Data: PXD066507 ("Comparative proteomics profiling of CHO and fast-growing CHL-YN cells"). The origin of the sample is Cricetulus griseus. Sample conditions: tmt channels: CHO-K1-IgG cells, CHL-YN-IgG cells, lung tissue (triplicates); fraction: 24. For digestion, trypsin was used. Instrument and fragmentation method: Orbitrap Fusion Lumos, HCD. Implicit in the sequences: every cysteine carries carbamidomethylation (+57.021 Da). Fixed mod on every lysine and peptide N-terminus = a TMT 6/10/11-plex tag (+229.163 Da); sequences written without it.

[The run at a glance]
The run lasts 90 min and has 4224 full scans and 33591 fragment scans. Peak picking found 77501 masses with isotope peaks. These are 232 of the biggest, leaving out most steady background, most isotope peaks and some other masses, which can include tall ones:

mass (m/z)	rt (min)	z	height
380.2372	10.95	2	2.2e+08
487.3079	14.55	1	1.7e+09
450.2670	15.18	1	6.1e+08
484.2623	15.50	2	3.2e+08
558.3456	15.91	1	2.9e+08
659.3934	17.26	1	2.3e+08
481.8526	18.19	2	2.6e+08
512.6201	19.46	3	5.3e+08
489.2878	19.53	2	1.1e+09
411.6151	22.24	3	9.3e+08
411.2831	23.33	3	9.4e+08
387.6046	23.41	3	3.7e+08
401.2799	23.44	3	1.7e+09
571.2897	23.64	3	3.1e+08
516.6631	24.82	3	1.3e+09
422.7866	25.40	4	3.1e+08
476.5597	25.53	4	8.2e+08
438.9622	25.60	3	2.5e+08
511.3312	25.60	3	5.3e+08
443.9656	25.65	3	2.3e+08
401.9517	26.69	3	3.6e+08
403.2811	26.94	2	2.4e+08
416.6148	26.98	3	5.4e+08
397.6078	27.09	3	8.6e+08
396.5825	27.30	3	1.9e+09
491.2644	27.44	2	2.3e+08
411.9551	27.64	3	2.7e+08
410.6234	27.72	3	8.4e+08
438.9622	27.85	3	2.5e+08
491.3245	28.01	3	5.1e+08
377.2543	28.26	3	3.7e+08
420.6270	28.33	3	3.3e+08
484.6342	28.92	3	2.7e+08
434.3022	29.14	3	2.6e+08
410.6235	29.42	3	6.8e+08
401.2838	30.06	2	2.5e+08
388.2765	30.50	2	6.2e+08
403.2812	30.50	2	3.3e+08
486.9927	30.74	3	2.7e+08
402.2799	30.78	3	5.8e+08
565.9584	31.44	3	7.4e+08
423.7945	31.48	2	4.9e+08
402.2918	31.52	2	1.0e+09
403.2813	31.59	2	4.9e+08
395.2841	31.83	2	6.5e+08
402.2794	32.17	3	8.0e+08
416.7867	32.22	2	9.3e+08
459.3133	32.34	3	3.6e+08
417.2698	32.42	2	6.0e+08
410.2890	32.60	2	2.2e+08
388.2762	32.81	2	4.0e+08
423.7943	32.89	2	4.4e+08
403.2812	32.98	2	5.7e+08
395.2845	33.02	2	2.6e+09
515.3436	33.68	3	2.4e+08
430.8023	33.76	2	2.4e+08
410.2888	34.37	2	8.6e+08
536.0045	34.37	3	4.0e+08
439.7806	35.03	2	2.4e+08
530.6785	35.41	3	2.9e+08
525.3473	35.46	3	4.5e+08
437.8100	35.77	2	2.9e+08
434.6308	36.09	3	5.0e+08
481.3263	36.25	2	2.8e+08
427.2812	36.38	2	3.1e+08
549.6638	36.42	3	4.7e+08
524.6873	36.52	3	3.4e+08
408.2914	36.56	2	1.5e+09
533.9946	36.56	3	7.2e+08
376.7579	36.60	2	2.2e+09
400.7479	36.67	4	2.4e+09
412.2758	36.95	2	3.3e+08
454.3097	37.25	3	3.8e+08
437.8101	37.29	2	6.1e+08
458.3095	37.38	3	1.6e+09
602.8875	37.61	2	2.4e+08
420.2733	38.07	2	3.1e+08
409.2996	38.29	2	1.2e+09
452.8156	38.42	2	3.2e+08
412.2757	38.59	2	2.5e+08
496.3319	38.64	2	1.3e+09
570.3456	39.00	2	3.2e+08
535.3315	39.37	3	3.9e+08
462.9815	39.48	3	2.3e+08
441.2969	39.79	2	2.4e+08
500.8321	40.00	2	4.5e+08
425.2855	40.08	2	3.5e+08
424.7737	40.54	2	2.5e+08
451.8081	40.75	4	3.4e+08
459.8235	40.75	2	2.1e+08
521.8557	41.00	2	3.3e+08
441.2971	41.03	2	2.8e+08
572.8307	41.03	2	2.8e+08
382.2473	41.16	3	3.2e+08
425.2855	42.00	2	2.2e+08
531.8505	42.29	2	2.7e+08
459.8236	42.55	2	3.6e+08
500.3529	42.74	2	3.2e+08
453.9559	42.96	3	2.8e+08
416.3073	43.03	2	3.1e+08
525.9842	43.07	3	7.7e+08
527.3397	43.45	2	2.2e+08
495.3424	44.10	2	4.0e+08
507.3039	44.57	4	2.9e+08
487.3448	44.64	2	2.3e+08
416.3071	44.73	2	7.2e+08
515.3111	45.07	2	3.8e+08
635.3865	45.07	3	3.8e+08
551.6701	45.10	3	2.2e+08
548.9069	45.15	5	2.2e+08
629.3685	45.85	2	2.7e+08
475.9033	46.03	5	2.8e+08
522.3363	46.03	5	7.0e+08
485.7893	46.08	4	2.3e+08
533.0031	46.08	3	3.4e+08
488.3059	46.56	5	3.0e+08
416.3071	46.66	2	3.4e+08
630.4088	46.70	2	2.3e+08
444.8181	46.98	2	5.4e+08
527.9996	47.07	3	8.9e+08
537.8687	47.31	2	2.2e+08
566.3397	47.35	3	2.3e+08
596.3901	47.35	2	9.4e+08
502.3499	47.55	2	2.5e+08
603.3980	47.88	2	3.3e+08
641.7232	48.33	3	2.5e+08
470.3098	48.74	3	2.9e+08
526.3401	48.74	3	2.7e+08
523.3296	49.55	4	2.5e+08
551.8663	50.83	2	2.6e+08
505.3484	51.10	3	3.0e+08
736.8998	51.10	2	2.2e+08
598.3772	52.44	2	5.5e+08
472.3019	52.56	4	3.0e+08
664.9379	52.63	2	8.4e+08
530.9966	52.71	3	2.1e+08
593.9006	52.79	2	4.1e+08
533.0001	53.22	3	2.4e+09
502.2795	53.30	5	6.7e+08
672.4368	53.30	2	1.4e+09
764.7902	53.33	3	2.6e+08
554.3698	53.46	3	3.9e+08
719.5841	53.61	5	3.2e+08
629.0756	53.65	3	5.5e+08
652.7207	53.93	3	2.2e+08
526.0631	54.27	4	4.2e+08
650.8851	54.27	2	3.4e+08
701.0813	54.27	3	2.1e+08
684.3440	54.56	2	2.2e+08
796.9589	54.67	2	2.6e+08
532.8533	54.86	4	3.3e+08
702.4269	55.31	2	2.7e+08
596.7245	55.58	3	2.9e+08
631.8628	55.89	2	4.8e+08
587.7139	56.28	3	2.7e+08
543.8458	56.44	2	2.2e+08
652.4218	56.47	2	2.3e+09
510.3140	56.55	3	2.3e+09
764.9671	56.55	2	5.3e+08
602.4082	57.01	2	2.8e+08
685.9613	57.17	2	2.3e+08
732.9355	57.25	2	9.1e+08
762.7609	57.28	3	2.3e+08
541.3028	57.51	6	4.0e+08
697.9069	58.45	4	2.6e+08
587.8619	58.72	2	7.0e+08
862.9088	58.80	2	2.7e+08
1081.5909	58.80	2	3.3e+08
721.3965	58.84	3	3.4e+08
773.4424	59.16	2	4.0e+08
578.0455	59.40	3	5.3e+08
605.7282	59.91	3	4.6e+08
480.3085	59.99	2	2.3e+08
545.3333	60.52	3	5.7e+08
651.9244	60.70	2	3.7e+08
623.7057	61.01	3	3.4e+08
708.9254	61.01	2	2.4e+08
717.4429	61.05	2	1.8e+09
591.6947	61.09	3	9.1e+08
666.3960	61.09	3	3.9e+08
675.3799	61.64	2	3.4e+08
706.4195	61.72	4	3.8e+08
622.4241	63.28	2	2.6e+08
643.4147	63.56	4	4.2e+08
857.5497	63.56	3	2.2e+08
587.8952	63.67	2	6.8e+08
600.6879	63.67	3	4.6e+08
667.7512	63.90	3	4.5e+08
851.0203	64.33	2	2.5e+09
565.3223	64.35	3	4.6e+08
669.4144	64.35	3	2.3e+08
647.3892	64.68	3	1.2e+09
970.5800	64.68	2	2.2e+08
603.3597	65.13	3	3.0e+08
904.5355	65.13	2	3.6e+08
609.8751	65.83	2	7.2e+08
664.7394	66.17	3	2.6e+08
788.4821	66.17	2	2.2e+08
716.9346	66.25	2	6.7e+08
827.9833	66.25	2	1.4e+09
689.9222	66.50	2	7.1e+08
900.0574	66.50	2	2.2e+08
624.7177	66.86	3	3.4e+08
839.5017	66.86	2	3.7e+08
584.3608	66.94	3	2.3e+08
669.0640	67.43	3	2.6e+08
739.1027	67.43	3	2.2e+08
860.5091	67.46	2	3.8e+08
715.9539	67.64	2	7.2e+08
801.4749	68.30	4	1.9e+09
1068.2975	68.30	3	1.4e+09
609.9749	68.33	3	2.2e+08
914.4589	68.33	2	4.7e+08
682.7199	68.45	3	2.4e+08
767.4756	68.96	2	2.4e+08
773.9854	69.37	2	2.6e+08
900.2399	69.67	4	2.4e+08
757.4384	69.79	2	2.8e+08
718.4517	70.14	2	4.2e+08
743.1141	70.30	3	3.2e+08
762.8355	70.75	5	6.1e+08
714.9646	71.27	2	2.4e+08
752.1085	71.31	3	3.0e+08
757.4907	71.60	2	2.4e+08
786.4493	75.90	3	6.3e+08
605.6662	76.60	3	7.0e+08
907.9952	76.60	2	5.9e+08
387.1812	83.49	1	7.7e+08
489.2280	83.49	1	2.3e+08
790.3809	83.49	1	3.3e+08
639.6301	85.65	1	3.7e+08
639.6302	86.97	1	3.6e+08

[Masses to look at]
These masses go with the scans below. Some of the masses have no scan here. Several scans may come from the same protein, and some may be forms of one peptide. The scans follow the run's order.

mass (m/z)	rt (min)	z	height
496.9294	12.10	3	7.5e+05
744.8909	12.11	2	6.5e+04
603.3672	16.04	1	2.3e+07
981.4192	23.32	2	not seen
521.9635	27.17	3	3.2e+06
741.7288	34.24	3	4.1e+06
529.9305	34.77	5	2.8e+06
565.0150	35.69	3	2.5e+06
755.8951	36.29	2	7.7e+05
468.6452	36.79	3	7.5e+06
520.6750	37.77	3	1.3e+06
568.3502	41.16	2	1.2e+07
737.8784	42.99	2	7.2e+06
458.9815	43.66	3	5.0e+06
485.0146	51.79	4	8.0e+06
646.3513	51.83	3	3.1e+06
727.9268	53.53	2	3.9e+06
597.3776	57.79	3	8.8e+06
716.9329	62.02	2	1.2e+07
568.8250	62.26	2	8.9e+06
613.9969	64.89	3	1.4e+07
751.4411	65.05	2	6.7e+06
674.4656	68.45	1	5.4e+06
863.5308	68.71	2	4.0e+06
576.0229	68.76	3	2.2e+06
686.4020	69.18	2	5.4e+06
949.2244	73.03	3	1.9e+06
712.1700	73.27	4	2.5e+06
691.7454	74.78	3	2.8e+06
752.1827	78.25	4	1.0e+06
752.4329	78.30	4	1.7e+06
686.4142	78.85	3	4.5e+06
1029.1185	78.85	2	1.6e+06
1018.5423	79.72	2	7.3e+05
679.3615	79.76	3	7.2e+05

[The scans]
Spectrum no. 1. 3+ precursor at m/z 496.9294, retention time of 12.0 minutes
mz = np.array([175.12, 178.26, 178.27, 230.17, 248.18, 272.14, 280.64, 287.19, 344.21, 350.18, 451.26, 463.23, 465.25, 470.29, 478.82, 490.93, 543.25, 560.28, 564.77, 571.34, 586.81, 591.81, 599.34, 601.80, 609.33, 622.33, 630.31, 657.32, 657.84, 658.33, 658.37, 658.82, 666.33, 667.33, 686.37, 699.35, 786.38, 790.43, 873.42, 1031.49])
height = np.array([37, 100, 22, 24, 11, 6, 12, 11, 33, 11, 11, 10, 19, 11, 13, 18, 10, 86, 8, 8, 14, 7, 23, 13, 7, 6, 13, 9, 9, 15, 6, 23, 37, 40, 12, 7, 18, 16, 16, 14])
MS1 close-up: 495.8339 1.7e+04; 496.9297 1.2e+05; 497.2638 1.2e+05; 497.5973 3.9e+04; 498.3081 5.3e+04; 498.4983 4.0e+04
Peptide matches: {"GGPGTSSRPSSNR": "99%"}
From: Vimentin (Vim, G3HHR3)
Interpreted peaks:
175.12 → y1
230.17 → whole tag
272.14 → y2-NH3
280.64 → y5(2+)
287.19 → b1
344.21 → b2
350.18 → y6-NH3(2+)
463.23 → y4
465.25 → b8(2+)
490.93 → precursor-H2O(3+)
543.25 → y5-NH3
560.28 → y5
564.77 → y11-NH3(2+)
571.34 → a5
591.81 → b11-H2O(2+)
599.34 → b5
601.80 → y12(2+)
657.84 → b12(2+)
658.37 → a6
686.37 → b6
699.35 → y6-NH3
786.38 → y7-NH3
873.42 → y8-NH3
1031.49 → y10-NH3

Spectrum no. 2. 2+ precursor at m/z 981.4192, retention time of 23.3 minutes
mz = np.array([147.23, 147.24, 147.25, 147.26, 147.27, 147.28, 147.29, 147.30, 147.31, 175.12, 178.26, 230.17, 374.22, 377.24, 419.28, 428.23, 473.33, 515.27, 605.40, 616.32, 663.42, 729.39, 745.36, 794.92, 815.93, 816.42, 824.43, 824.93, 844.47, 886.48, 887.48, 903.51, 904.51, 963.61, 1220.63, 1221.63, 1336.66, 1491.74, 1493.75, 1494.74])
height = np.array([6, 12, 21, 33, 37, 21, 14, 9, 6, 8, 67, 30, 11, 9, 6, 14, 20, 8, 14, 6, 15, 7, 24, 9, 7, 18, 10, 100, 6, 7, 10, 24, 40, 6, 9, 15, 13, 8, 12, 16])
Peptide matches: none found

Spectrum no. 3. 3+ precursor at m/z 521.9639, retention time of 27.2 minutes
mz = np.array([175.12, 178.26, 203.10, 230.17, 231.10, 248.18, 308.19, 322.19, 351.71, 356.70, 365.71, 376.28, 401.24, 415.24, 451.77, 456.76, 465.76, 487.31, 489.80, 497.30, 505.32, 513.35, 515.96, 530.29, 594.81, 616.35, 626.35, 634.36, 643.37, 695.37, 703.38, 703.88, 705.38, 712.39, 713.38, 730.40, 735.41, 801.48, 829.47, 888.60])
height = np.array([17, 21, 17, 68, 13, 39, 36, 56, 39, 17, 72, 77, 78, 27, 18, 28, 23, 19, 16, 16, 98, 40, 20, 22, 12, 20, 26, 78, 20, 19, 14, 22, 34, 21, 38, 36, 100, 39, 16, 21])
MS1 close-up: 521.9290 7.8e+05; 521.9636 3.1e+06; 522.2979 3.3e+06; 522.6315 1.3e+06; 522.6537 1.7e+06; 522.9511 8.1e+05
Peptide matches: {"RGAESVTEEK": "99%"}
From: Signal transducer and activator of transcription (LOC100755571, G3HLW8)
Interpreted peaks:
203.10 → int TE-CO
230.17 → whole tag
231.10 → int TE
322.19 → b4(2+)
356.70 → b5-H2O(2+)
365.71 → b5(2+)
376.28 → y1
415.24 → b6(2+)
456.76 → b7-H2O(2+)
465.76 → b7(2+)
487.31 → y2-H2O
497.30 → b3-NH3
505.32 → y2
515.96 → precursor-H2O(3+)
530.29 → b8(2+)
594.81 → b9(2+)
616.35 → y3-H2O
626.35 → b4-NH3
634.36 → y3
643.37 → b4
712.39 → b5-H2O
713.38 → b5-NH3
730.40 → b5
735.41 → y4
801.48 → a6
829.47 → b6

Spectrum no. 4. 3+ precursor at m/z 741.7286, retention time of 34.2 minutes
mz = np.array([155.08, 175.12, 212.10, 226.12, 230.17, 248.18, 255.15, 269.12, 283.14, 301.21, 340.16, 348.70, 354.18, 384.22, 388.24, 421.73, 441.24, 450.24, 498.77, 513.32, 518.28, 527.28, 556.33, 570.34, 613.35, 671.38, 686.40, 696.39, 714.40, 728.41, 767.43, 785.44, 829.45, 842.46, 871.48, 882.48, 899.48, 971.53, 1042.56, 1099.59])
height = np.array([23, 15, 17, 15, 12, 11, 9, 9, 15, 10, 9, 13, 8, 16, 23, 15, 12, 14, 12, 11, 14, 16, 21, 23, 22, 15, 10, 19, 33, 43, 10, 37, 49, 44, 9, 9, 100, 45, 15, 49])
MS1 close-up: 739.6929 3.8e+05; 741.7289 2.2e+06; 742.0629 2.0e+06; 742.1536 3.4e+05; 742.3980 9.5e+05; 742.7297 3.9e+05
Peptide matches: {"ASPAGTAGGPGAGAAATGTGPVAAR": "99%"}
From: Transcription initiation factor TFIID subunit 10 (A0A8C2MDI4)
Interpreted peaks:
155.08 → int GP
175.12 → y1
212.10 → int GGP
226.12 → int PAG
230.17 → whole tag
269.12 → int GGPG
283.14 → int AGGP
301.21 → b1
354.18 → int PGAGA
388.24 → b2
513.32 → y5
556.33 → b4
570.34 → y6
613.35 → b5
671.38 → y7
686.40 → a6
696.39 → b6-H2O
714.40 → b6
728.41 → y8
767.43 → b7-H2O
785.44 → b7
829.45 → y9
842.46 → b8
871.48 → a9
882.48 → y10-H2O
899.48 → b9
971.53 → y11
1042.56 → y12
1099.59 → y13

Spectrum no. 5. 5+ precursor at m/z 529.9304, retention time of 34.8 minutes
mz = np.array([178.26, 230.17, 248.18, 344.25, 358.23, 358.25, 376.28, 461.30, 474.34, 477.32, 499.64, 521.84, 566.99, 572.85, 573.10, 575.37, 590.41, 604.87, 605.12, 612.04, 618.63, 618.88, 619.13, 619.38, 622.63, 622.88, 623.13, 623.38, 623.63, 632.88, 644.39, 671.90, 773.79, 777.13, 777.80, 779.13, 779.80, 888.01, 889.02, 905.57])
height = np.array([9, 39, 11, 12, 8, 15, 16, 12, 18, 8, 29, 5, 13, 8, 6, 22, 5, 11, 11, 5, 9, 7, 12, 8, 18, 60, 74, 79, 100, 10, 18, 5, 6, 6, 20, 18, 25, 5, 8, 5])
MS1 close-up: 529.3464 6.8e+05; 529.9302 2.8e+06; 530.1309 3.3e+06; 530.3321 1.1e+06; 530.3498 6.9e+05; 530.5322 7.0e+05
Peptide matches: {"QKPPKDDSDKLTK": "99%"}
From: Trans-Golgi network integral membrane protein 2 (Tgoln2, A0A9J7GGY1)
Interpreted peaks:
230.17 → whole tag
358.23 → b1
358.25 → b2(2+)
376.28 → y1
461.30 → b6(3+)
474.34 → y4(2+)
477.32 → y2
499.64 → b7(3+)
566.99 → b9(3+)
575.37 → y6(2+)
590.41 → y3
612.04 → y10(3+)
632.88 → y7(2+)
644.39 → y11(3+)

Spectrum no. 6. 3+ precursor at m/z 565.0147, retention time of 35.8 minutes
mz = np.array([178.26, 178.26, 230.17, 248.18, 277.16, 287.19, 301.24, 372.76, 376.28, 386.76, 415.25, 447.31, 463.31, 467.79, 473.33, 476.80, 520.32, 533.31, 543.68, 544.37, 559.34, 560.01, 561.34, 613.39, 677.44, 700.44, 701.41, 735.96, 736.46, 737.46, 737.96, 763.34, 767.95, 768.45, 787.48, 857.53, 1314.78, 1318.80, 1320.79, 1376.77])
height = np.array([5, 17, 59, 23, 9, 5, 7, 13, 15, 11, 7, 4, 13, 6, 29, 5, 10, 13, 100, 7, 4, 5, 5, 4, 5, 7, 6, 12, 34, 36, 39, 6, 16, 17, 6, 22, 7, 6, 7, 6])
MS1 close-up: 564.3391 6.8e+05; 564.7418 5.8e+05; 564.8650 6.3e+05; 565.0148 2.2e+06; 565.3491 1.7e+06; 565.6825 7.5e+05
Peptide matches: {"GQKPM(ox)LTSK": "90%"}
From: Trans-Golgi network integral membrane protein 2 (Tgoln2, A0A9J7GGY1)
Interpreted peaks:
230.17 → whole tag
287.19 → b1
376.28 → y1
386.76 → b3(2+)
415.25 → b2
463.31 → y2
543.68 → precursor-CH4SO(3+)
559.34 → precursor-NH3(3+)
677.44 → y4
857.53 → y6-CH4SO

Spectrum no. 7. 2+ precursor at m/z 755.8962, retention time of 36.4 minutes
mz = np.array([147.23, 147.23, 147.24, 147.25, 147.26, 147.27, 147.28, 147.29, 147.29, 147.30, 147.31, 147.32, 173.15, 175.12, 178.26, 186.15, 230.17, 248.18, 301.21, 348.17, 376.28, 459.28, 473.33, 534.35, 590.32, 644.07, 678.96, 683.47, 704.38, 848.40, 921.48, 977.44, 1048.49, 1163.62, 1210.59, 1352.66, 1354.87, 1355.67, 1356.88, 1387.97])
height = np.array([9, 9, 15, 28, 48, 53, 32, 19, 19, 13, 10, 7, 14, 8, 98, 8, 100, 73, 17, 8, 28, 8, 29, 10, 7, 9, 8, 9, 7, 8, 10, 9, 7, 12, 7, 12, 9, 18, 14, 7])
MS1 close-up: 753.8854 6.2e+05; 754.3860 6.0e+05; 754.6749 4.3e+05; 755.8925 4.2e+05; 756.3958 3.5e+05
Peptide matches: {"AGTMEEEASK": "90%"}
From: Diacylglycerol kinase (Dgkq, A0A9J7H626)
Interpreted peaks:
230.17 → whole tag
301.21 → b1
376.28 → y1
459.28 → b3
534.35 → y3
590.32 → b4
848.40 → b6
921.48 → y6
977.44 → b7
1048.49 → b8
1210.59 → y9

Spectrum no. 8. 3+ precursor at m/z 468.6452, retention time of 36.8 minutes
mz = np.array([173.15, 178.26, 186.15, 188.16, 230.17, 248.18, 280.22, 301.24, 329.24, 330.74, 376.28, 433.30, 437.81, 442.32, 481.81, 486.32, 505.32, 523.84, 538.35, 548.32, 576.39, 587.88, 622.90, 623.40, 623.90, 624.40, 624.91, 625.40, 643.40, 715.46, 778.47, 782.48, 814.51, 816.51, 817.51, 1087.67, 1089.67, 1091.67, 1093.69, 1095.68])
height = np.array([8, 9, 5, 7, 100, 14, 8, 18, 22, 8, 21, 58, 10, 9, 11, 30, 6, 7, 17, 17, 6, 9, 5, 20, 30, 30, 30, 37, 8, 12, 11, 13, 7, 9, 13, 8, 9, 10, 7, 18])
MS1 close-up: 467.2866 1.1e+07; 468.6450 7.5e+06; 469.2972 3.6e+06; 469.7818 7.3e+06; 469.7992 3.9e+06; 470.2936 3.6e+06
Peptide matches: {"VLGKDGK": "99%"}
From: THO complex subunit 2 (Thoc2, A0A8C2M7L1)
Interpreted peaks:
230.17 → whole tag
301.24 → a1
329.24 → b1
376.28 → y1
433.30 → y2
442.32 → b2
481.81 → y5(2+)
486.32 → b5(2+)
538.35 → y6(2+)
548.32 → y3
643.40 → int LGKD

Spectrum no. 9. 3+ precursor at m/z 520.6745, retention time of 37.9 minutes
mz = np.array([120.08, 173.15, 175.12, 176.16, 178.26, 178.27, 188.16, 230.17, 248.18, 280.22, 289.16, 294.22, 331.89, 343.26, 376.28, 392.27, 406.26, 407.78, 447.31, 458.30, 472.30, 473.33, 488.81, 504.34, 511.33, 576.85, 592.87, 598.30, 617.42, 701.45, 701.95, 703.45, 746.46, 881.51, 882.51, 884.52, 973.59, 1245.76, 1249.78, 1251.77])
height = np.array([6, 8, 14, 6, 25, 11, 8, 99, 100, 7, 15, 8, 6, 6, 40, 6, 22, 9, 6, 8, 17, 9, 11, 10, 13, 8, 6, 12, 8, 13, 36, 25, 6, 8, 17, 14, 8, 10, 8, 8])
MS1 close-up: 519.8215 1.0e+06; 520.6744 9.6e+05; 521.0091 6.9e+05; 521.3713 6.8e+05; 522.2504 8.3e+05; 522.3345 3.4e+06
Peptide matches: {"KVQELQK": "98%"}
From: Exocyst complex component 5 (Exoc5, A0A8C2LI24)
Interpreted peaks:
230.17 → whole tag
294.22 → b1(2+)
376.28 → y1
407.78 → b3(2+)
472.30 → b4(2+)
504.34 → y2
592.87 → b6(2+)
617.42 → y3
746.46 → y4
973.59 → y6

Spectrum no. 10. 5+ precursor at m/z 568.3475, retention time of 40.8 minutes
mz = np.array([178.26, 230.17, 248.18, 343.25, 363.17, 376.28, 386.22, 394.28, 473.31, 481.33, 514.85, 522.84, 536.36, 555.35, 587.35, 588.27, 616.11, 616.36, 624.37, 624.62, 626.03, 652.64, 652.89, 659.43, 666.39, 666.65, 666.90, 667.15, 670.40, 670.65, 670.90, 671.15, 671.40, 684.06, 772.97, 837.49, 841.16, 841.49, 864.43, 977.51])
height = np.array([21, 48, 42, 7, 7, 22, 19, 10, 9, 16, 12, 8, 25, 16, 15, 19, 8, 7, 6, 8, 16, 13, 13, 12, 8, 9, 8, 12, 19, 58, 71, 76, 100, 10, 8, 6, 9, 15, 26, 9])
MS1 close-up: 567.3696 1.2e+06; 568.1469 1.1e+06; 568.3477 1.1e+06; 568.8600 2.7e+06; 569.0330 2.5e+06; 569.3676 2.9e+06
Peptide matches: {"ISKPSSDKETDKIDK isolated at M+1": "55%"}
From: Trans-Golgi network integral membrane protein 2 (Tgoln2, A0A9J7GGY1), if the peptide is right
Interpreted peaks:
230.17 → whole tag
343.25 → b1
376.28 → y1
394.28 → b3(2+)
481.33 → y4(2+)
555.35 → y8(3+)
587.35 → b7(2+)
626.03 → b11(3+)
684.06 → y12(3+)

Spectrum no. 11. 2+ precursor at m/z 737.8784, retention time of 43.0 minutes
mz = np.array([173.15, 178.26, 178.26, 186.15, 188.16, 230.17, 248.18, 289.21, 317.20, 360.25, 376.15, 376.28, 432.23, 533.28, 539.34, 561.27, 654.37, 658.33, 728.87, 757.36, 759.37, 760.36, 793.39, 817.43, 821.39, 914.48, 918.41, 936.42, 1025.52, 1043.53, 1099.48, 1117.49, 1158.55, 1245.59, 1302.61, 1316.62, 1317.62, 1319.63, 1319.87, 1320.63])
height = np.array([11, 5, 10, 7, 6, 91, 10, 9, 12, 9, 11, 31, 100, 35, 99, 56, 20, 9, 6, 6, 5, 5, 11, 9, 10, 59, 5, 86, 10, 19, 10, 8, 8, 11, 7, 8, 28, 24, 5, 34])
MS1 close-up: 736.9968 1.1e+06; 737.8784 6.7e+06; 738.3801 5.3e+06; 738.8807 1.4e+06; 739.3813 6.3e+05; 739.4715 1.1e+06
Peptide matches: {"SDEPYDYK": "99%"}
From: Kynurenine--oxoglutarate transaminase 3 (Kyat3, A0A9J7FAV6)
Interpreted peaks:
230.17 → whole tag
289.21 → a1
317.20 → b1
376.15 → int PYD
376.28 → y1
432.23 → b2
533.28 → a3
539.34 → y2
561.27 → b3
654.37 → y3
658.33 → b4
728.87 → precursor-H2O(2+)
793.39 → a5
817.43 → y4
821.39 → b5
914.48 → y5
918.41 → b6-H2O
936.42 → b6
1025.52 → y6-H2O
1043.53 → y6
1099.48 → b7
1158.55 → y7

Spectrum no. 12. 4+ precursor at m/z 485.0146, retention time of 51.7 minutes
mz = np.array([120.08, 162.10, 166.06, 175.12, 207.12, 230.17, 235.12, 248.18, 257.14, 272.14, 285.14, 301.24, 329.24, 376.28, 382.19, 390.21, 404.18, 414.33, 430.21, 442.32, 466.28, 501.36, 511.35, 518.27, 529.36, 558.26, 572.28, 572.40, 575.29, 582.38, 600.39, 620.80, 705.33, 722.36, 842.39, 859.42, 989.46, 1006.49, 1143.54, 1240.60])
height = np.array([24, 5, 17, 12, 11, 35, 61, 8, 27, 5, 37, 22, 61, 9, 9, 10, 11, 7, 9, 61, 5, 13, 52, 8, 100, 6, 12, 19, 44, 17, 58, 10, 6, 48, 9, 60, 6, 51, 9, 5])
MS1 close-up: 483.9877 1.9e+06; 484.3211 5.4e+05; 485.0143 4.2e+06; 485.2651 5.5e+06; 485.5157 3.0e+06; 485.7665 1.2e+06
Peptide matches: {"VLSAPPHFHFGQTNR": "99%"}
From: Elongation factor 1-gamma (H671_3g9663, A0A061IC58)
Interpreted peaks:
120.08 → immonium F
175.12 → y1
207.12 → int PH-CO
230.17 → whole tag
235.12 → int PH
257.14 → int HF-CO
272.14 → y2-NH3
285.14 → int HF
301.24 → a1
329.24 → b1
382.19 → int PHF
390.21 → y3
414.33 → a2
430.21 → y7(2+)
442.32 → b2
466.28 → b7(2+)
501.36 → a3
511.35 → b3-H2O
518.27 → y4
529.36 → b3
558.26 → y5-NH3
572.28 → y9(2+)
572.40 → a4
575.29 → y5
582.38 → b4-H2O
600.39 → b4
620.80 → y10(2+)
705.33 → y6-NH3
722.36 → y6
842.39 → y7-NH3
859.42 → y7
989.46 → y8-NH3
1006.49 → y8
1143.54 → y9
1240.60 → y10

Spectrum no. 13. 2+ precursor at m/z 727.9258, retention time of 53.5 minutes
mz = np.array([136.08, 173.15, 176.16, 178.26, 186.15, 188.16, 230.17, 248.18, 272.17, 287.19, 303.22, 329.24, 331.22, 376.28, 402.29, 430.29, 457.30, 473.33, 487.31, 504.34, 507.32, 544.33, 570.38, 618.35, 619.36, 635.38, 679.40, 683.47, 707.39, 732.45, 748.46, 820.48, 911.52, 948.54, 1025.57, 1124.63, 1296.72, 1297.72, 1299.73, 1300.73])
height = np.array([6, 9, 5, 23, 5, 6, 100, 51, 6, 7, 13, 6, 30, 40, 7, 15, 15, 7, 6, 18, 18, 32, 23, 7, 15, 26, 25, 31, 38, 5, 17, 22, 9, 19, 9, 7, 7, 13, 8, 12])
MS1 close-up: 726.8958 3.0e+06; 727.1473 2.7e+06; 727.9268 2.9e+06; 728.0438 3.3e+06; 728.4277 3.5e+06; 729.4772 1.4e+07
Peptide matches: {"TVNYIQMK": "99%"}
From: Toll-like receptor 9 (Tlr9, A0A9J7GWG6)
Interpreted peaks:
136.08 → immonium Y
230.17 → whole tag
303.22 → a1
331.22 → b1
376.28 → y1
402.29 → a2
430.29 → b2
507.32 → y2
544.33 → b3
618.35 → y3-NH3
635.38 → y3
679.40 → a4
707.39 → b4
748.46 → y4
820.48 → b5
911.52 → y5
948.54 → b6
1025.57 → y6
1124.63 → y7

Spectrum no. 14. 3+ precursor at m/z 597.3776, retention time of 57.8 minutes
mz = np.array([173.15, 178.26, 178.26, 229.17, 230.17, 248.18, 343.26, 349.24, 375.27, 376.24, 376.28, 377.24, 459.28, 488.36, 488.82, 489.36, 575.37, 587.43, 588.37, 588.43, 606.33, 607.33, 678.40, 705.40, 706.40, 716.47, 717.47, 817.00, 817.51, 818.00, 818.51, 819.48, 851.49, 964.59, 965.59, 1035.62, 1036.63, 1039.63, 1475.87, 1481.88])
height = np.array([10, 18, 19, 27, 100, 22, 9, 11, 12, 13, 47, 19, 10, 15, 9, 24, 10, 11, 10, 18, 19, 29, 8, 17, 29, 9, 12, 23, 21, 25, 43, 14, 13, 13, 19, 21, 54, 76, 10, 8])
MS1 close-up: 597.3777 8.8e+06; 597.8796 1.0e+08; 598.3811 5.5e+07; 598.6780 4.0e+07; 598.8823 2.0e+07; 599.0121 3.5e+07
Peptide matches: {"TQILEGWKK": "70%"}
From: NAD(P)H dehydrogenase [quinone] 1 (Nqo1, G3I015), if the peptide is right
Interpreted peaks:
230.17 → whole tag
376.28 → y1
459.28 → b2
488.82 → y4(2+)

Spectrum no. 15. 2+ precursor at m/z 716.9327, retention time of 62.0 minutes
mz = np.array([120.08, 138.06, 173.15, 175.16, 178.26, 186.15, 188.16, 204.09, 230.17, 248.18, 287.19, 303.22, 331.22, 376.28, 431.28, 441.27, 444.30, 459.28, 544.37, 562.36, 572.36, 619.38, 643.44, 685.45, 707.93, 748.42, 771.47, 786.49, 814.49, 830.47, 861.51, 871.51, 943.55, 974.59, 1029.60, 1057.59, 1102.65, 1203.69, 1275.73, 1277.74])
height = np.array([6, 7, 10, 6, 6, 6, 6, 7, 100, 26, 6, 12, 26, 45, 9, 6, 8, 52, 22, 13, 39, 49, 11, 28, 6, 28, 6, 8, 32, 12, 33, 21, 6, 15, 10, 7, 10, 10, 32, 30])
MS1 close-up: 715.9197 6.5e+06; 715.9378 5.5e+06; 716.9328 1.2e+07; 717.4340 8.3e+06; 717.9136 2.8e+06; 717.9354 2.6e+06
Peptide matches: {"TQILEGWK": "99%"}
From: NAD(P)H dehydrogenase [quinone] 1 (Nqo1, G3I015)
Interpreted peaks:
230.17 → whole tag
303.22 → a1
331.22 → b1
376.28 → y1
431.28 → a2
441.27 → b2-H2O
459.28 → b2
544.37 → a3
562.36 → y2
572.36 → b3
619.38 → y3
685.45 → b4
707.93 → precursor-H2O(2+)
748.42 → y4
786.49 → a5
814.49 → b5
861.51 → y5
871.51 → b6
974.59 → y6
1029.60 → a7
1057.59 → b7
1102.65 → y7

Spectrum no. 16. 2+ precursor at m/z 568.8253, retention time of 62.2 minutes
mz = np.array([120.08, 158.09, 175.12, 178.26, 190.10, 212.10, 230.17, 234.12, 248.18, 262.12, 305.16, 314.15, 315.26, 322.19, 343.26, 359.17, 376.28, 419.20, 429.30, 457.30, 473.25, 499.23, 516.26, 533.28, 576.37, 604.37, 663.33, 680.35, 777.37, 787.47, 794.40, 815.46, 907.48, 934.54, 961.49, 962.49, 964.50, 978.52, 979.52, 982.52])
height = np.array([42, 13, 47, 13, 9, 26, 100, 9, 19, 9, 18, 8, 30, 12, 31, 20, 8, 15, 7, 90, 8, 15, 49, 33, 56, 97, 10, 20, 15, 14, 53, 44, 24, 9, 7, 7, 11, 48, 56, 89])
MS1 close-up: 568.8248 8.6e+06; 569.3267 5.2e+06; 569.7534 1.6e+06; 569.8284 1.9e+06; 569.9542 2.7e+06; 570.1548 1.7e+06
Peptide matches: {"INFPNFR": "99%"}
From: MICOS complex subunit MIC13 (Micos13, G3HCJ0)
Interpreted peaks:
120.08 → immonium F
158.09 → y1-NH3
175.12 → y1
212.10 → int PN
230.17 → whole tag
234.12 → int NF-CO
262.12 → int NF
305.16 → y2-NH3
315.26 → a1
322.19 → y2
343.26 → b1
359.17 → int NFP
419.20 → y3-NH3
429.30 → a2
457.30 → b2
516.26 → y4-NH3
533.28 → y4
576.37 → a3
604.37 → b3
663.33 → y5-NH3
680.35 → y5
777.37 → y6-NH3
787.47 → a5
794.40 → y6
815.46 → b5

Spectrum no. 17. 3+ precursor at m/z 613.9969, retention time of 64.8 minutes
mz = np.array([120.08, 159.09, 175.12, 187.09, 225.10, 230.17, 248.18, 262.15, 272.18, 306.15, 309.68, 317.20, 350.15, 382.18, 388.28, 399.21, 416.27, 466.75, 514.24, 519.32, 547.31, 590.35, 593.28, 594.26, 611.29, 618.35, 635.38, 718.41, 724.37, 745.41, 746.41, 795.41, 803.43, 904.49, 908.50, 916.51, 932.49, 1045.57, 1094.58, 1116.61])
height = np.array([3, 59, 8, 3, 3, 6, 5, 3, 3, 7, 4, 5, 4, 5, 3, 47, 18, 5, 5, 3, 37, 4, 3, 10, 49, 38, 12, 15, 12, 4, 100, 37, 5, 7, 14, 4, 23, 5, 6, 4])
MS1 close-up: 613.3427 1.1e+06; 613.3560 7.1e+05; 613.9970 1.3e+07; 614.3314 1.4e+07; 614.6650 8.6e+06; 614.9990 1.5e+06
Peptide matches: {"SVMAQWLAIPDHSR": "99%"}
From: Enoyl-CoA delta isomerase 1, mitochondrial (Eci1, A0A9J7JXD7)
Interpreted peaks:
159.09 → immonium W
175.12 → y1
225.10 → int HS
230.17 → whole tag
262.15 → y2
306.15 → y5(2+)
317.20 → b1
350.15 → int PDH
382.18 → y3-NH3
388.28 → a2
399.21 → y3
416.27 → b2
514.24 → y4
519.32 → a3
547.31 → b3
590.35 → a4
593.28 → y5-H2O
594.26 → y5-NH3
611.29 → y5
618.35 → b4
718.41 → a5
724.37 → y6
746.41 → b5
795.41 → y7
904.49 → a6
908.50 → y8
932.49 → b6
1045.57 → b7
1094.58 → y9
1116.61 → b8

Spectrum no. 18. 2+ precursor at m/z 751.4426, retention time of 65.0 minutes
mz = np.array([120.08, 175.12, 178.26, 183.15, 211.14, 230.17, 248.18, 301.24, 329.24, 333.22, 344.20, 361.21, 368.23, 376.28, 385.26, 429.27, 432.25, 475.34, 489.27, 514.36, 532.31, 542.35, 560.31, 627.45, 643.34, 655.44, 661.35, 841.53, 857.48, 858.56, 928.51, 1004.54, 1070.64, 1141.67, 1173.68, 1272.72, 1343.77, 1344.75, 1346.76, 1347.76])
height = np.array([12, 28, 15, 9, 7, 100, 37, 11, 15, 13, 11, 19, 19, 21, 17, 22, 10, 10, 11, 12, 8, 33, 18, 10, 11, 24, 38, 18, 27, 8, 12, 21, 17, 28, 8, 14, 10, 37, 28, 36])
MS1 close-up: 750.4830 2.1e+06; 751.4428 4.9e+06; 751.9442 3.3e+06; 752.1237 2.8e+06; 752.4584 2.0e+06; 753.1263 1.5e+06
Peptide matches: {"MAGATPVFIPLR": "99%"}
From: Kynurenine--oxoglutarate transaminase 3 (Kyat3, A0A9J7FAV6)
Interpreted peaks:
120.08 → immonium F
175.12 → y1
230.17 → whole tag
333.22 → a1
344.20 → int PVF
361.21 → b1
368.23 → y3-NH3
385.26 → y3
432.25 → b2
489.27 → b3
532.31 → a4
560.31 → b4
643.34 → b5-H2O
661.35 → b5
841.53 → y7
857.48 → b7
1004.54 → b8
1070.64 → y10
1141.67 → y11

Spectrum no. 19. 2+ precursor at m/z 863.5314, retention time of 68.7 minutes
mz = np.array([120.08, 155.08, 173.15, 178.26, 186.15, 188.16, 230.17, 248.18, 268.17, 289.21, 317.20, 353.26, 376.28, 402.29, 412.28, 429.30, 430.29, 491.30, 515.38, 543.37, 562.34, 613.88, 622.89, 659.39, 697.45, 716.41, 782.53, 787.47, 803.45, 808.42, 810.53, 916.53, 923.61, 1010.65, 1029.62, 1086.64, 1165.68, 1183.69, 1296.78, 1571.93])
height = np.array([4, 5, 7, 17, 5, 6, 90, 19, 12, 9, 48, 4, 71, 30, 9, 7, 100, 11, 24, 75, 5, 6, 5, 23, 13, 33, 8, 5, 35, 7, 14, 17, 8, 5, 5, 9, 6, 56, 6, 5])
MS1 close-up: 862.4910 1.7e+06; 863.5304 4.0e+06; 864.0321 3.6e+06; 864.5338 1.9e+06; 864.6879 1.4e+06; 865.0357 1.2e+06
Peptide matches: {"SLLPGLLSGPADK": "99%"}
From: Enhancer of mRNA-decapping protein 4 (Edc4, A0A9J7FMR8)
Interpreted peaks:
155.08 → int PG
230.17 → whole tag
268.17 → int LPG
289.21 → a1
317.20 → b1
376.28 → y1
402.29 → a2
412.28 → b2-H2O
430.29 → b2
491.30 → y2
515.38 → a3
543.37 → b3
562.34 → y3
659.39 → y4
697.45 → b5
716.41 → y5
782.53 → a6
803.45 → y6
810.53 → b6
916.53 → y7
923.61 → b7
1010.65 → b8
1029.62 → y8
1086.64 → y9
1165.68 → y10-H2O
1183.69 → y10
1296.78 → y11

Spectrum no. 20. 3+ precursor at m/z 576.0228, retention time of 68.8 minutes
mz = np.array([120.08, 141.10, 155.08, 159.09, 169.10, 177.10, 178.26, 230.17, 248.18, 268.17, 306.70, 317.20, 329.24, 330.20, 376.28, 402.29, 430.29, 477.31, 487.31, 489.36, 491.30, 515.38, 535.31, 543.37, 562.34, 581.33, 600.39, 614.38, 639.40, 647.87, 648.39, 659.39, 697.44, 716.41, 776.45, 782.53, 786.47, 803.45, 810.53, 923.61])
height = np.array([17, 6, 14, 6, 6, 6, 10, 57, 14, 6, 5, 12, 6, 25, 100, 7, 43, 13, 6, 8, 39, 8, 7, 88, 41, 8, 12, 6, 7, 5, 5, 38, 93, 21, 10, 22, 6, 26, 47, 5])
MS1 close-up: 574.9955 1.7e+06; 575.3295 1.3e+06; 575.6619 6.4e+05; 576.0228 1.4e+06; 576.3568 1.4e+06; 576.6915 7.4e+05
The same neutral mass as scan 19, at another charge and at about the same time. Recurring here: scan 19's b6, b7, y1, y2, y3, y4, y5 and y6.
Peptide matches: {"SLLPGLLSGPADK": "99%"}
From: Enhancer of mRNA-decapping protein 4 (Edc4, A0A9J7FMR8)
Interpreted peaks:
141.10 → int PA-CO
155.08 → int PG
169.10 → int PA
230.17 → whole tag
268.17 → int LPG
317.20 → b1
330.20 → y4(2+)
376.28 → y1
402.29 → a2
430.29 → b2
491.30 → y2
515.38 → a3
535.31 → y9-NH3(2+)
543.37 → b3
562.34 → y3
659.39 → y4
697.44 → b5
716.41 → y5
782.53 → a6
803.45 → y6
810.53 → b6
923.61 → b7

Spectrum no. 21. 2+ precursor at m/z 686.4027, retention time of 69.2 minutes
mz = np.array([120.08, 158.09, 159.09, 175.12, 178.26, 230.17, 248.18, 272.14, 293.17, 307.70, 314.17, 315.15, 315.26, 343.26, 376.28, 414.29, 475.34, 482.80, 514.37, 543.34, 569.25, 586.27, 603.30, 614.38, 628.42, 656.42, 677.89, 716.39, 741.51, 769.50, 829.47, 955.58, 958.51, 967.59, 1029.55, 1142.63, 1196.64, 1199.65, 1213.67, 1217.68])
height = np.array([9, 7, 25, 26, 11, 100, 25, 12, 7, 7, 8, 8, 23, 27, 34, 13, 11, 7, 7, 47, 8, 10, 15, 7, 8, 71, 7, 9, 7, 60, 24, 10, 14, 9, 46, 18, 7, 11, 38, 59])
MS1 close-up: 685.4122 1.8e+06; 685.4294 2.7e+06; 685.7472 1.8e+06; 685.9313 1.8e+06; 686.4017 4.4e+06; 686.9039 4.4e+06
Peptide matches: {"LAELIWQNR": "99%"}
From: Signal transducer and activator of transcription (LOC100755571, G3HLW8)
Interpreted peaks:
158.09 → y1-NH3
159.09 → immonium W
175.12 → y1
230.17 → whole tag
272.14 → y2-NH3
314.17 → int AEL
315.15 → int WQ
315.26 → a1
343.26 → b1
414.29 → b2
543.34 → b3
586.27 → y4-NH3
603.30 → y4
628.42 → a4
656.42 → b4
677.89 → precursor-NH3(2+)
716.39 → y5
741.51 → a5
769.50 → b5
829.47 → y6
955.58 → b6
958.51 → y7
1029.55 → y8

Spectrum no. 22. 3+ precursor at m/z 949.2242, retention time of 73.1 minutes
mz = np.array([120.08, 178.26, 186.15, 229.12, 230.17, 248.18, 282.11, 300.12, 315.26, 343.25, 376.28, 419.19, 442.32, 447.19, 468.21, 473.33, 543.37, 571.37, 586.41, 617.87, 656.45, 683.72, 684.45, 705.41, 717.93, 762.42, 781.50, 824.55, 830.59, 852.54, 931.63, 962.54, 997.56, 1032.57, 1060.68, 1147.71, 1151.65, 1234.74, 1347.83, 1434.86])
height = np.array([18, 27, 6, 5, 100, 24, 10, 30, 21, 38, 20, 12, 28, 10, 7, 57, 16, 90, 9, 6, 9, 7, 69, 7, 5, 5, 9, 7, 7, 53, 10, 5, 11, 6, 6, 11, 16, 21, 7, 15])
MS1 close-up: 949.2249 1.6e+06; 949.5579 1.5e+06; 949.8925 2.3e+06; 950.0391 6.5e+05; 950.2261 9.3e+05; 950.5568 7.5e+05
Peptide matches: {"IVELPAPSDFLSLSSETKPK": "99%"}
From: Enhancer of mRNA-decapping protein 4 (Edc4, A0A9J7FMR8)
Interpreted peaks:
120.08 → immonium F
229.12 → int VE
230.17 → whole tag
282.11 → int PSD-H2O
300.12 → int PSD
315.26 → a1
343.25 → b1
376.28 → y1
442.32 → b2
447.19 → int PSDF
468.21 → int PAPSD
473.33 → y2
543.37 → a3
571.37 → b3
617.87 → y7(2+)
656.45 → a4
684.45 → b4
717.93 → y9(2+)
781.50 → b5
824.55 → a6
830.59 → y3
852.54 → b6
931.63 → y4
997.56 → y14(2+)
1060.68 → y5
1147.71 → y6
1151.65 → b9
1234.74 → y7
1347.83 → y8
1434.86 → y9

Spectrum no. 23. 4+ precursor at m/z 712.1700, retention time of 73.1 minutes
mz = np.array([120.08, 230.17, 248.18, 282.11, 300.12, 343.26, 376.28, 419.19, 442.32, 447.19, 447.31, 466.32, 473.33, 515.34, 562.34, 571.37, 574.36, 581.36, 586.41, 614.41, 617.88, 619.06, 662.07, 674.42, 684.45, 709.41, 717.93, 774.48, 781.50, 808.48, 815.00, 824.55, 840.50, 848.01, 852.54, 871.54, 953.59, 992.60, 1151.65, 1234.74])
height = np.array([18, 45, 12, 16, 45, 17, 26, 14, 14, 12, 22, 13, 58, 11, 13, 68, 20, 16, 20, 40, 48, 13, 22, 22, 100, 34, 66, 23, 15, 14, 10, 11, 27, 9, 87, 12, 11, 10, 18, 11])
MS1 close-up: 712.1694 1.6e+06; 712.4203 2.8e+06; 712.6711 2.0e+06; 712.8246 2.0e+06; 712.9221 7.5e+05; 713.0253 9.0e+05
The same neutral mass as scan 22, at another charge and at about the same time. Shared peaks include that scan's b5, b6, b9, y1, y2, y7, y7(2+) and y9(2+).
Peptide matches: {"IVELPAPSDFLSLSSETKPK": "99%"}
From: Enhancer of mRNA-decapping protein 4 (Edc4, A0A9J7FMR8)
Interpreted peaks:
120.08 → immonium F
230.17 → whole tag
282.11 → int PSD-H2O
300.12 → int PSD
343.26 → b1
376.28 → y1
442.32 → b2
447.19 → int PSDF
466.32 → y4(2+)
473.33 → y2
571.37 → b3
574.36 → y6(2+)
617.88 → y7(2+)
674.42 → y8(2+)
684.45 → b4
717.93 → y9(2+)
774.48 → y10(2+)
781.50 → b5
824.55 → a6
848.01 → y11(2+)
852.54 → b6
1151.65 → b9
1234.74 → y7

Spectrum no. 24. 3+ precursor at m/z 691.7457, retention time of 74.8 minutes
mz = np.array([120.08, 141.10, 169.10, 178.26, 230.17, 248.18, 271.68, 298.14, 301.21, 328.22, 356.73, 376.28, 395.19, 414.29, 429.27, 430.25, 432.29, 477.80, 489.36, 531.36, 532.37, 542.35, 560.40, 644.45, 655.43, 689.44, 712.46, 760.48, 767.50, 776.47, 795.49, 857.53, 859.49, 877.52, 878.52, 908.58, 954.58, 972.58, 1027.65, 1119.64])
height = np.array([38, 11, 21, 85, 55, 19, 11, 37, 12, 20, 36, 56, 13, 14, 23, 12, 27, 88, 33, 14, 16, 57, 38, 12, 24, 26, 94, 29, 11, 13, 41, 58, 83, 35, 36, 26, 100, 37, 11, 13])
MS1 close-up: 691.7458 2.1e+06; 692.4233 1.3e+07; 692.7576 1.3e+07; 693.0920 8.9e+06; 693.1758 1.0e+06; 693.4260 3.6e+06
Peptide matches: {"ALQLGM(ox)LFPPAEALK": "99%"}
From: Enoyl-CoA delta isomerase 1, mitochondrial (Eci1, A0A9J7JXD7)
Interpreted peaks:
120.08 → immonium F
141.10 → int PA-CO
169.10 → int PA
230.17 → whole tag
298.14 → int PAE
301.21 → b1
376.28 → y1
395.19 → int PPAE
414.29 → b2
429.27 → y6(2+)
477.80 → y7(2+)
489.36 → y2
542.35 → b3
560.40 → y3
655.43 → b4
689.44 → y4
712.46 → b5
760.48 → y5
795.49 → b6-CH4SO
857.53 → y6
859.49 → b6
908.58 → b7-CH4SO
954.58 → y7
972.58 → b7
1119.64 → b8

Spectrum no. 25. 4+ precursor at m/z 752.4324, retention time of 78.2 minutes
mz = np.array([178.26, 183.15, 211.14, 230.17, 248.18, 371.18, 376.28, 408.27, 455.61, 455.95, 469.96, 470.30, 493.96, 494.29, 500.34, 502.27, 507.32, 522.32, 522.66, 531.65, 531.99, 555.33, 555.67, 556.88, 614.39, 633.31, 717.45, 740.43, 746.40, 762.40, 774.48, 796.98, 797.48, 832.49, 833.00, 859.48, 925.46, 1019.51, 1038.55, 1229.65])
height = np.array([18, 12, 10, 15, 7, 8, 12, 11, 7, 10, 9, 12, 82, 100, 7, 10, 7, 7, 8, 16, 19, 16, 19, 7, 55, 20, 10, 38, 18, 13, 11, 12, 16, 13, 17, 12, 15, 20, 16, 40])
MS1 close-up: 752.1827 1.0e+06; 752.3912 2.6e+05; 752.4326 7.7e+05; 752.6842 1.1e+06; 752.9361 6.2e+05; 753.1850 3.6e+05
Peptide matches: {"LKDALLDHDLALPLCLLMAQQR isolated at M+1": "99%"}
From: THO complex subunit 2 (Thoc2, A0A8C2M7L1)
Interpreted peaks:
183.15 → int LP-CO
211.14 → int LP
230.17 → whole tag
371.18 → int PLC
408.27 → b3(2+)
455.61 → b8(3+)
455.95 → b8(3+) isotope
493.96 → b9(3+)
494.29 → b9(3+) isotope
500.34 → b5(2+)
502.27 → y4
531.65 → b10(3+)
531.99 → b10(3+) isotope
555.33 → b11(3+)
555.67 → b11(3+) isotope
556.88 → b6(2+)
614.39 → b7(2+)
633.31 → y5
740.43 → b9(2+)
746.40 → y6
796.98 → b10(2+)
797.48 → b10(2+) isotope
832.49 → b11(2+)
833.00 → b11(2+) isotope
859.48 → y7
1019.51 → y8
1229.65 → y10

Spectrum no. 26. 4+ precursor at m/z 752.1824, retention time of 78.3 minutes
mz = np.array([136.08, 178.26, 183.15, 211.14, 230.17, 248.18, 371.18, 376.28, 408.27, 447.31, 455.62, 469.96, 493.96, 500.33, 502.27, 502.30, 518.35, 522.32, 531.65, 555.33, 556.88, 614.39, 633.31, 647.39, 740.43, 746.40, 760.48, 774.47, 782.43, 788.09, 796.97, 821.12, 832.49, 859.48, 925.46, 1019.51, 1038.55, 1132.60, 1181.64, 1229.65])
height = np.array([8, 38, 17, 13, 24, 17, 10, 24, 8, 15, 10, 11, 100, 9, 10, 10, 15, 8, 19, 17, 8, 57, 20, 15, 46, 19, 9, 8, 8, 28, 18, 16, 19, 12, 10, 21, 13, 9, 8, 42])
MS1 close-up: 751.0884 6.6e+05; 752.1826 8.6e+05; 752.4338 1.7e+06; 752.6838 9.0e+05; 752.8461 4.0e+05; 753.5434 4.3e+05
Peptide matches: {"LKDALLDHDLALPLCLLMAQQR": "99%"}
From: THO complex subunit 2 (Thoc2, A0A8C2M7L1)
Interpreted peaks:
183.15 → int LP-CO
211.14 → int LP
230.17 → whole tag
371.18 → int PLC
408.27 → b3(2+)
455.62 → b8(3+)
493.96 → b9(3+)
500.33 → b5(2+)
502.27 → y4
531.65 → b10(3+)
555.33 → b11(3+)
556.88 → b6(2+)
614.39 → b7(2+)
633.31 → y5
740.43 → b9(2+)
746.40 → y6
796.97 → b10(2+)
832.49 → b11(2+)
859.48 → y7
1019.51 → y8
1132.60 → y9
1229.65 → y10

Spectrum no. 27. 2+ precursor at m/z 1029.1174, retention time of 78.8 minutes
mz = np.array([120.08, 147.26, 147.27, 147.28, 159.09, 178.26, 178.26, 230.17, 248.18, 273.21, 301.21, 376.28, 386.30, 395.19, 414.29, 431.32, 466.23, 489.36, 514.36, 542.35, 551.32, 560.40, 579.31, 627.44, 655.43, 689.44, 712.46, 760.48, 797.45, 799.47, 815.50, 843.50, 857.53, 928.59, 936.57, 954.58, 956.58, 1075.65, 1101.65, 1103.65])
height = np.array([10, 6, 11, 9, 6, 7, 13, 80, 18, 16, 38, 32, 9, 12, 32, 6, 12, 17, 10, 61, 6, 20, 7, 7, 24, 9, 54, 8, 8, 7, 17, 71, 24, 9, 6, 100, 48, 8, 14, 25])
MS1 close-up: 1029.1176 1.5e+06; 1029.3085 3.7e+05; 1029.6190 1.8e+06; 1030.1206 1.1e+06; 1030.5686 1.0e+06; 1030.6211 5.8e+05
Compared with scan 24, the neutral mass is about 16.00 Da lighter. Recurring here: that scan's b5, y1, y2, y3, y4, y5, y6 and y7. Moved by the same mass: scan 24's b6 to 843.50, b7 to 956.58, b8 to 1103.65.
Peptide matches: {"ALQLGMLFPPAEALK": "99%"}
From: Enoyl-CoA delta isomerase 1, mitochondrial (Eci1, A0A9J7JXD7)
Interpreted peaks:
120.08 → immonium F
230.17 → whole tag
273.21 → a1
301.21 → b1
376.28 → y1
386.30 → a2
395.19 → int PPAE
414.29 → b2
466.23 → int PPAEA
489.36 → y2
514.36 → a3
542.35 → b3
560.40 → y3
579.31 → int PPAEAL
627.44 → a4
655.43 → b4
689.44 → y4
712.46 → b5
760.48 → y5
815.50 → a6
843.50 → b6
857.53 → y6
928.59 → a7
936.57 → y7-H2O
954.58 → y7
956.58 → b7
1075.65 → a8
1101.65 → y8
1103.65 → b8

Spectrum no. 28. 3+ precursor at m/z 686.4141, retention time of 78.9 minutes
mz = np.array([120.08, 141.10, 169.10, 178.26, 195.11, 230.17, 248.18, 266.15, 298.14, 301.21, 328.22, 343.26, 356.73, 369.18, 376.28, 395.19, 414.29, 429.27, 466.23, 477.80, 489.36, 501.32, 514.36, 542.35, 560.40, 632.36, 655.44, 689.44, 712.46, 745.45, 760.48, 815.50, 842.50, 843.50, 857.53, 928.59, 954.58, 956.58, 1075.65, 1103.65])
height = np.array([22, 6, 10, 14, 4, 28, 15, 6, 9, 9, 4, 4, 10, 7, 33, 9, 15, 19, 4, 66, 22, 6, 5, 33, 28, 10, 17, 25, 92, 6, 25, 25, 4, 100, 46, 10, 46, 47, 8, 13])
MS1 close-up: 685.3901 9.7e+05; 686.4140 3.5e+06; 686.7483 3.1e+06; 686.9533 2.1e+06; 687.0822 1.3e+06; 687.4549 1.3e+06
The same neutral mass as scan 27, in a different charge state and at about the same time. Recurring here: that scan's b8, y1, y2, y3, y4, y5, y6 and y7.
Peptide matches: {"ALQLGMLFPPAEALK": "99%"}
From: Enoyl-CoA delta isomerase 1, mitochondrial (Eci1, A0A9J7JXD7)
Interpreted peaks:
120.08 → immonium F
141.10 → int PA-CO
169.10 → int PA
195.11 → int PP
230.17 → whole tag
266.15 → int PPA
298.14 → int PAE
301.21 → b1
369.18 → int PAEA
376.28 → y1
395.19 → int PPAE
414.29 → b2
429.27 → y6(2+)
466.23 → int PPAEA
477.80 → y7(2+)
489.36 → y2
514.36 → a3
542.35 → b3
560.40 → y3
655.44 → b4
689.44 → y4
712.46 → b5
760.48 → y5
815.50 → a6
843.50 → b6
857.53 → y6
928.59 → a7
954.58 → y7
956.58 → b7
1075.65 → a8
1103.65 → b8

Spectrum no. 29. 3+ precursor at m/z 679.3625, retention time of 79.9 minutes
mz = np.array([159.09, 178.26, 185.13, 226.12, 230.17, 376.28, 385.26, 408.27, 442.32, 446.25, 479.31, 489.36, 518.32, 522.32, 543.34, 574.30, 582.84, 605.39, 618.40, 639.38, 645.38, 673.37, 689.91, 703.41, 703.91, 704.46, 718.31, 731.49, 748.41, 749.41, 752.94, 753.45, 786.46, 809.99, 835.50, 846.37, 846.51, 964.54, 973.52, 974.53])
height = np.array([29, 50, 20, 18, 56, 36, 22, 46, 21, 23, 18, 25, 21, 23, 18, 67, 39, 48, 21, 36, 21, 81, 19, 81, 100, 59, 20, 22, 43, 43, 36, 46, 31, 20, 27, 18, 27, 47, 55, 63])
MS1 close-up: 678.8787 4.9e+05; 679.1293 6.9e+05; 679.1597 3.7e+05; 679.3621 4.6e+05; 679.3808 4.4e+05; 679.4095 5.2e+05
Peptide matches: {"VLYVMELLQNQDEGR": "99%"}
From: Enhancer of mRNA-decapping protein 4 (Edc4, A0A9J7FMR8)
Interpreted peaks:
230.17 → whole tag
442.32 → b2
605.39 → b3
704.46 → b4
718.31 → y6
835.50 → b5
846.37 → y7
964.54 → b6

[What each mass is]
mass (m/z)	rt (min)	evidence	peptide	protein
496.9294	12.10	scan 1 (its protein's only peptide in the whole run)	GGPGTSSRPSSNR	Vim (rests on one peptide)
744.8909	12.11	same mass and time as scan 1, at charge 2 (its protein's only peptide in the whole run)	GGPGTSSRPSSNR	Vim (rests on one peptide)
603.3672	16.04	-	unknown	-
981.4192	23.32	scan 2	unknown	-
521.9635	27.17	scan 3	RGAESVTEEK	Signal transducer and activator of transcription (G3HLW8)
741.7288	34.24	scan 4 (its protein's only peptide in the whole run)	ASPAGTAGGPGAGAAATGTGPVAAR	Transcription initiation factor TFIID subunit 10 (A0A8C2MDI4) (rests on one peptide)
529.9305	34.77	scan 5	QKPPKDDSDKLTK	Tgoln2
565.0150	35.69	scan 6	GQKPM(ox)LTSK	Tgoln2
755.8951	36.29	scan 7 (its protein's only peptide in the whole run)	AGTMEEEASK	Dgkq (rests on one peptide)
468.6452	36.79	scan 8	VLGKDGK	Thoc2
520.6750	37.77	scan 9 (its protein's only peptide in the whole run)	KVQELQK	Exoc5 (rests on one peptide)
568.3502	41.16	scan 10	ISKPSSDKETDKIDK isolated at M+1 (uncertain)	Tgoln2, if the peptide is right
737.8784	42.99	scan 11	SDEPYDYK	Kyat3
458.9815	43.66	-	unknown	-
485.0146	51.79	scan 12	VLSAPPHFHFGQTNR	Elongation factor 1-gamma (A0A061IC58)
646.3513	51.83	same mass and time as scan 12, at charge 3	VLSAPPHFHFGQTNR	Elongation factor 1-gamma (A0A061IC58)
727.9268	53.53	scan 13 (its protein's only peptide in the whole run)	TVNYIQMK	Tlr9 (rests on one peptide)
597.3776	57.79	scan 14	TQILEGWKK (uncertain)	Nqo1, if the peptide is right
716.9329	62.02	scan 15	TQILEGWK	Nqo1
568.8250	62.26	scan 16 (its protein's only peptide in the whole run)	INFPNFR	Micos13 (rests on one peptide)
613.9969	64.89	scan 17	SVMAQWLAIPDHSR	Eci1
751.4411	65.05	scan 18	MAGATPVFIPLR	Kyat3
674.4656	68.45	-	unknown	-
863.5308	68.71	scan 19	SLLPGLLSGPADK	Edc4
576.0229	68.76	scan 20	SLLPGLLSGPADK	Edc4
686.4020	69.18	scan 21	LAELIWQNR	Signal transducer and activator of transcription (G3HLW8)
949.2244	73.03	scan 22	IVELPAPSDFLSLSSETKPK	Edc4
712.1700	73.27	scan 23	IVELPAPSDFLSLSSETKPK	Edc4
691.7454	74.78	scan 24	ALQLGM(ox)LFPPAEALK	Eci1
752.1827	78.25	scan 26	LKDALLDHDLALPLCLLMAQQR	Thoc2
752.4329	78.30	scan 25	LKDALLDHDLALPLCLLMAQQR isolated at M+1	Thoc2
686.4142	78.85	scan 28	ALQLGMLFPPAEALK	Eci1
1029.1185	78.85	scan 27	ALQLGMLFPPAEALK	Eci1
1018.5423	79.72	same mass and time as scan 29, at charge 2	VLYVMELLQNQDEGR	Edc4
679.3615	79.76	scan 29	VLYVMELLQNQDEGR	Edc4

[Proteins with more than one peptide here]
- Scans 3 and 21: 2 peptides of Signal transducer and activator of transcription (LOC100755571, G3HLW8). These scans cover residues 282-290 and 430-439 of its 793 residues.
- Scans 5 and 6: 2 peptides of Trans-Golgi network integral membrane protein 2 (Tgoln2, A0A9J7GGY1). These scans cover residues 433-445 and 473-481 of its 624 residues. Scan 10 may belong here too.
- Scans 8, 25 and 26: 2 peptides of THO complex subunit 2 (Thoc2, A0A8C2M7L1). These scans cover residues 729-750 and 1294-1300 of its 1620 residues.
- Scans 11 and 18: 2 peptides of Kynurenine--oxoglutarate transaminase 3 (Kyat3, A0A9J7FAV6). These scans cover residues 168-179 and 389-396 of its 454 residues.
- Scans 17, 24, 27 and 28: 2 peptides of Enoyl-CoA delta isomerase 1, mitochondrial (Eci1, A0A9J7JXD7). These scans cover residues 192-206 and 225-238 of its 289 residues.
- Scans 19, 20, 22, 23 and 29: 3 peptides of Enhancer of mRNA-decapping protein 4 (Edc4, A0A9J7FMR8). These scans cover residues 430-444, 576-595 and 697-709 of its 1420 residues.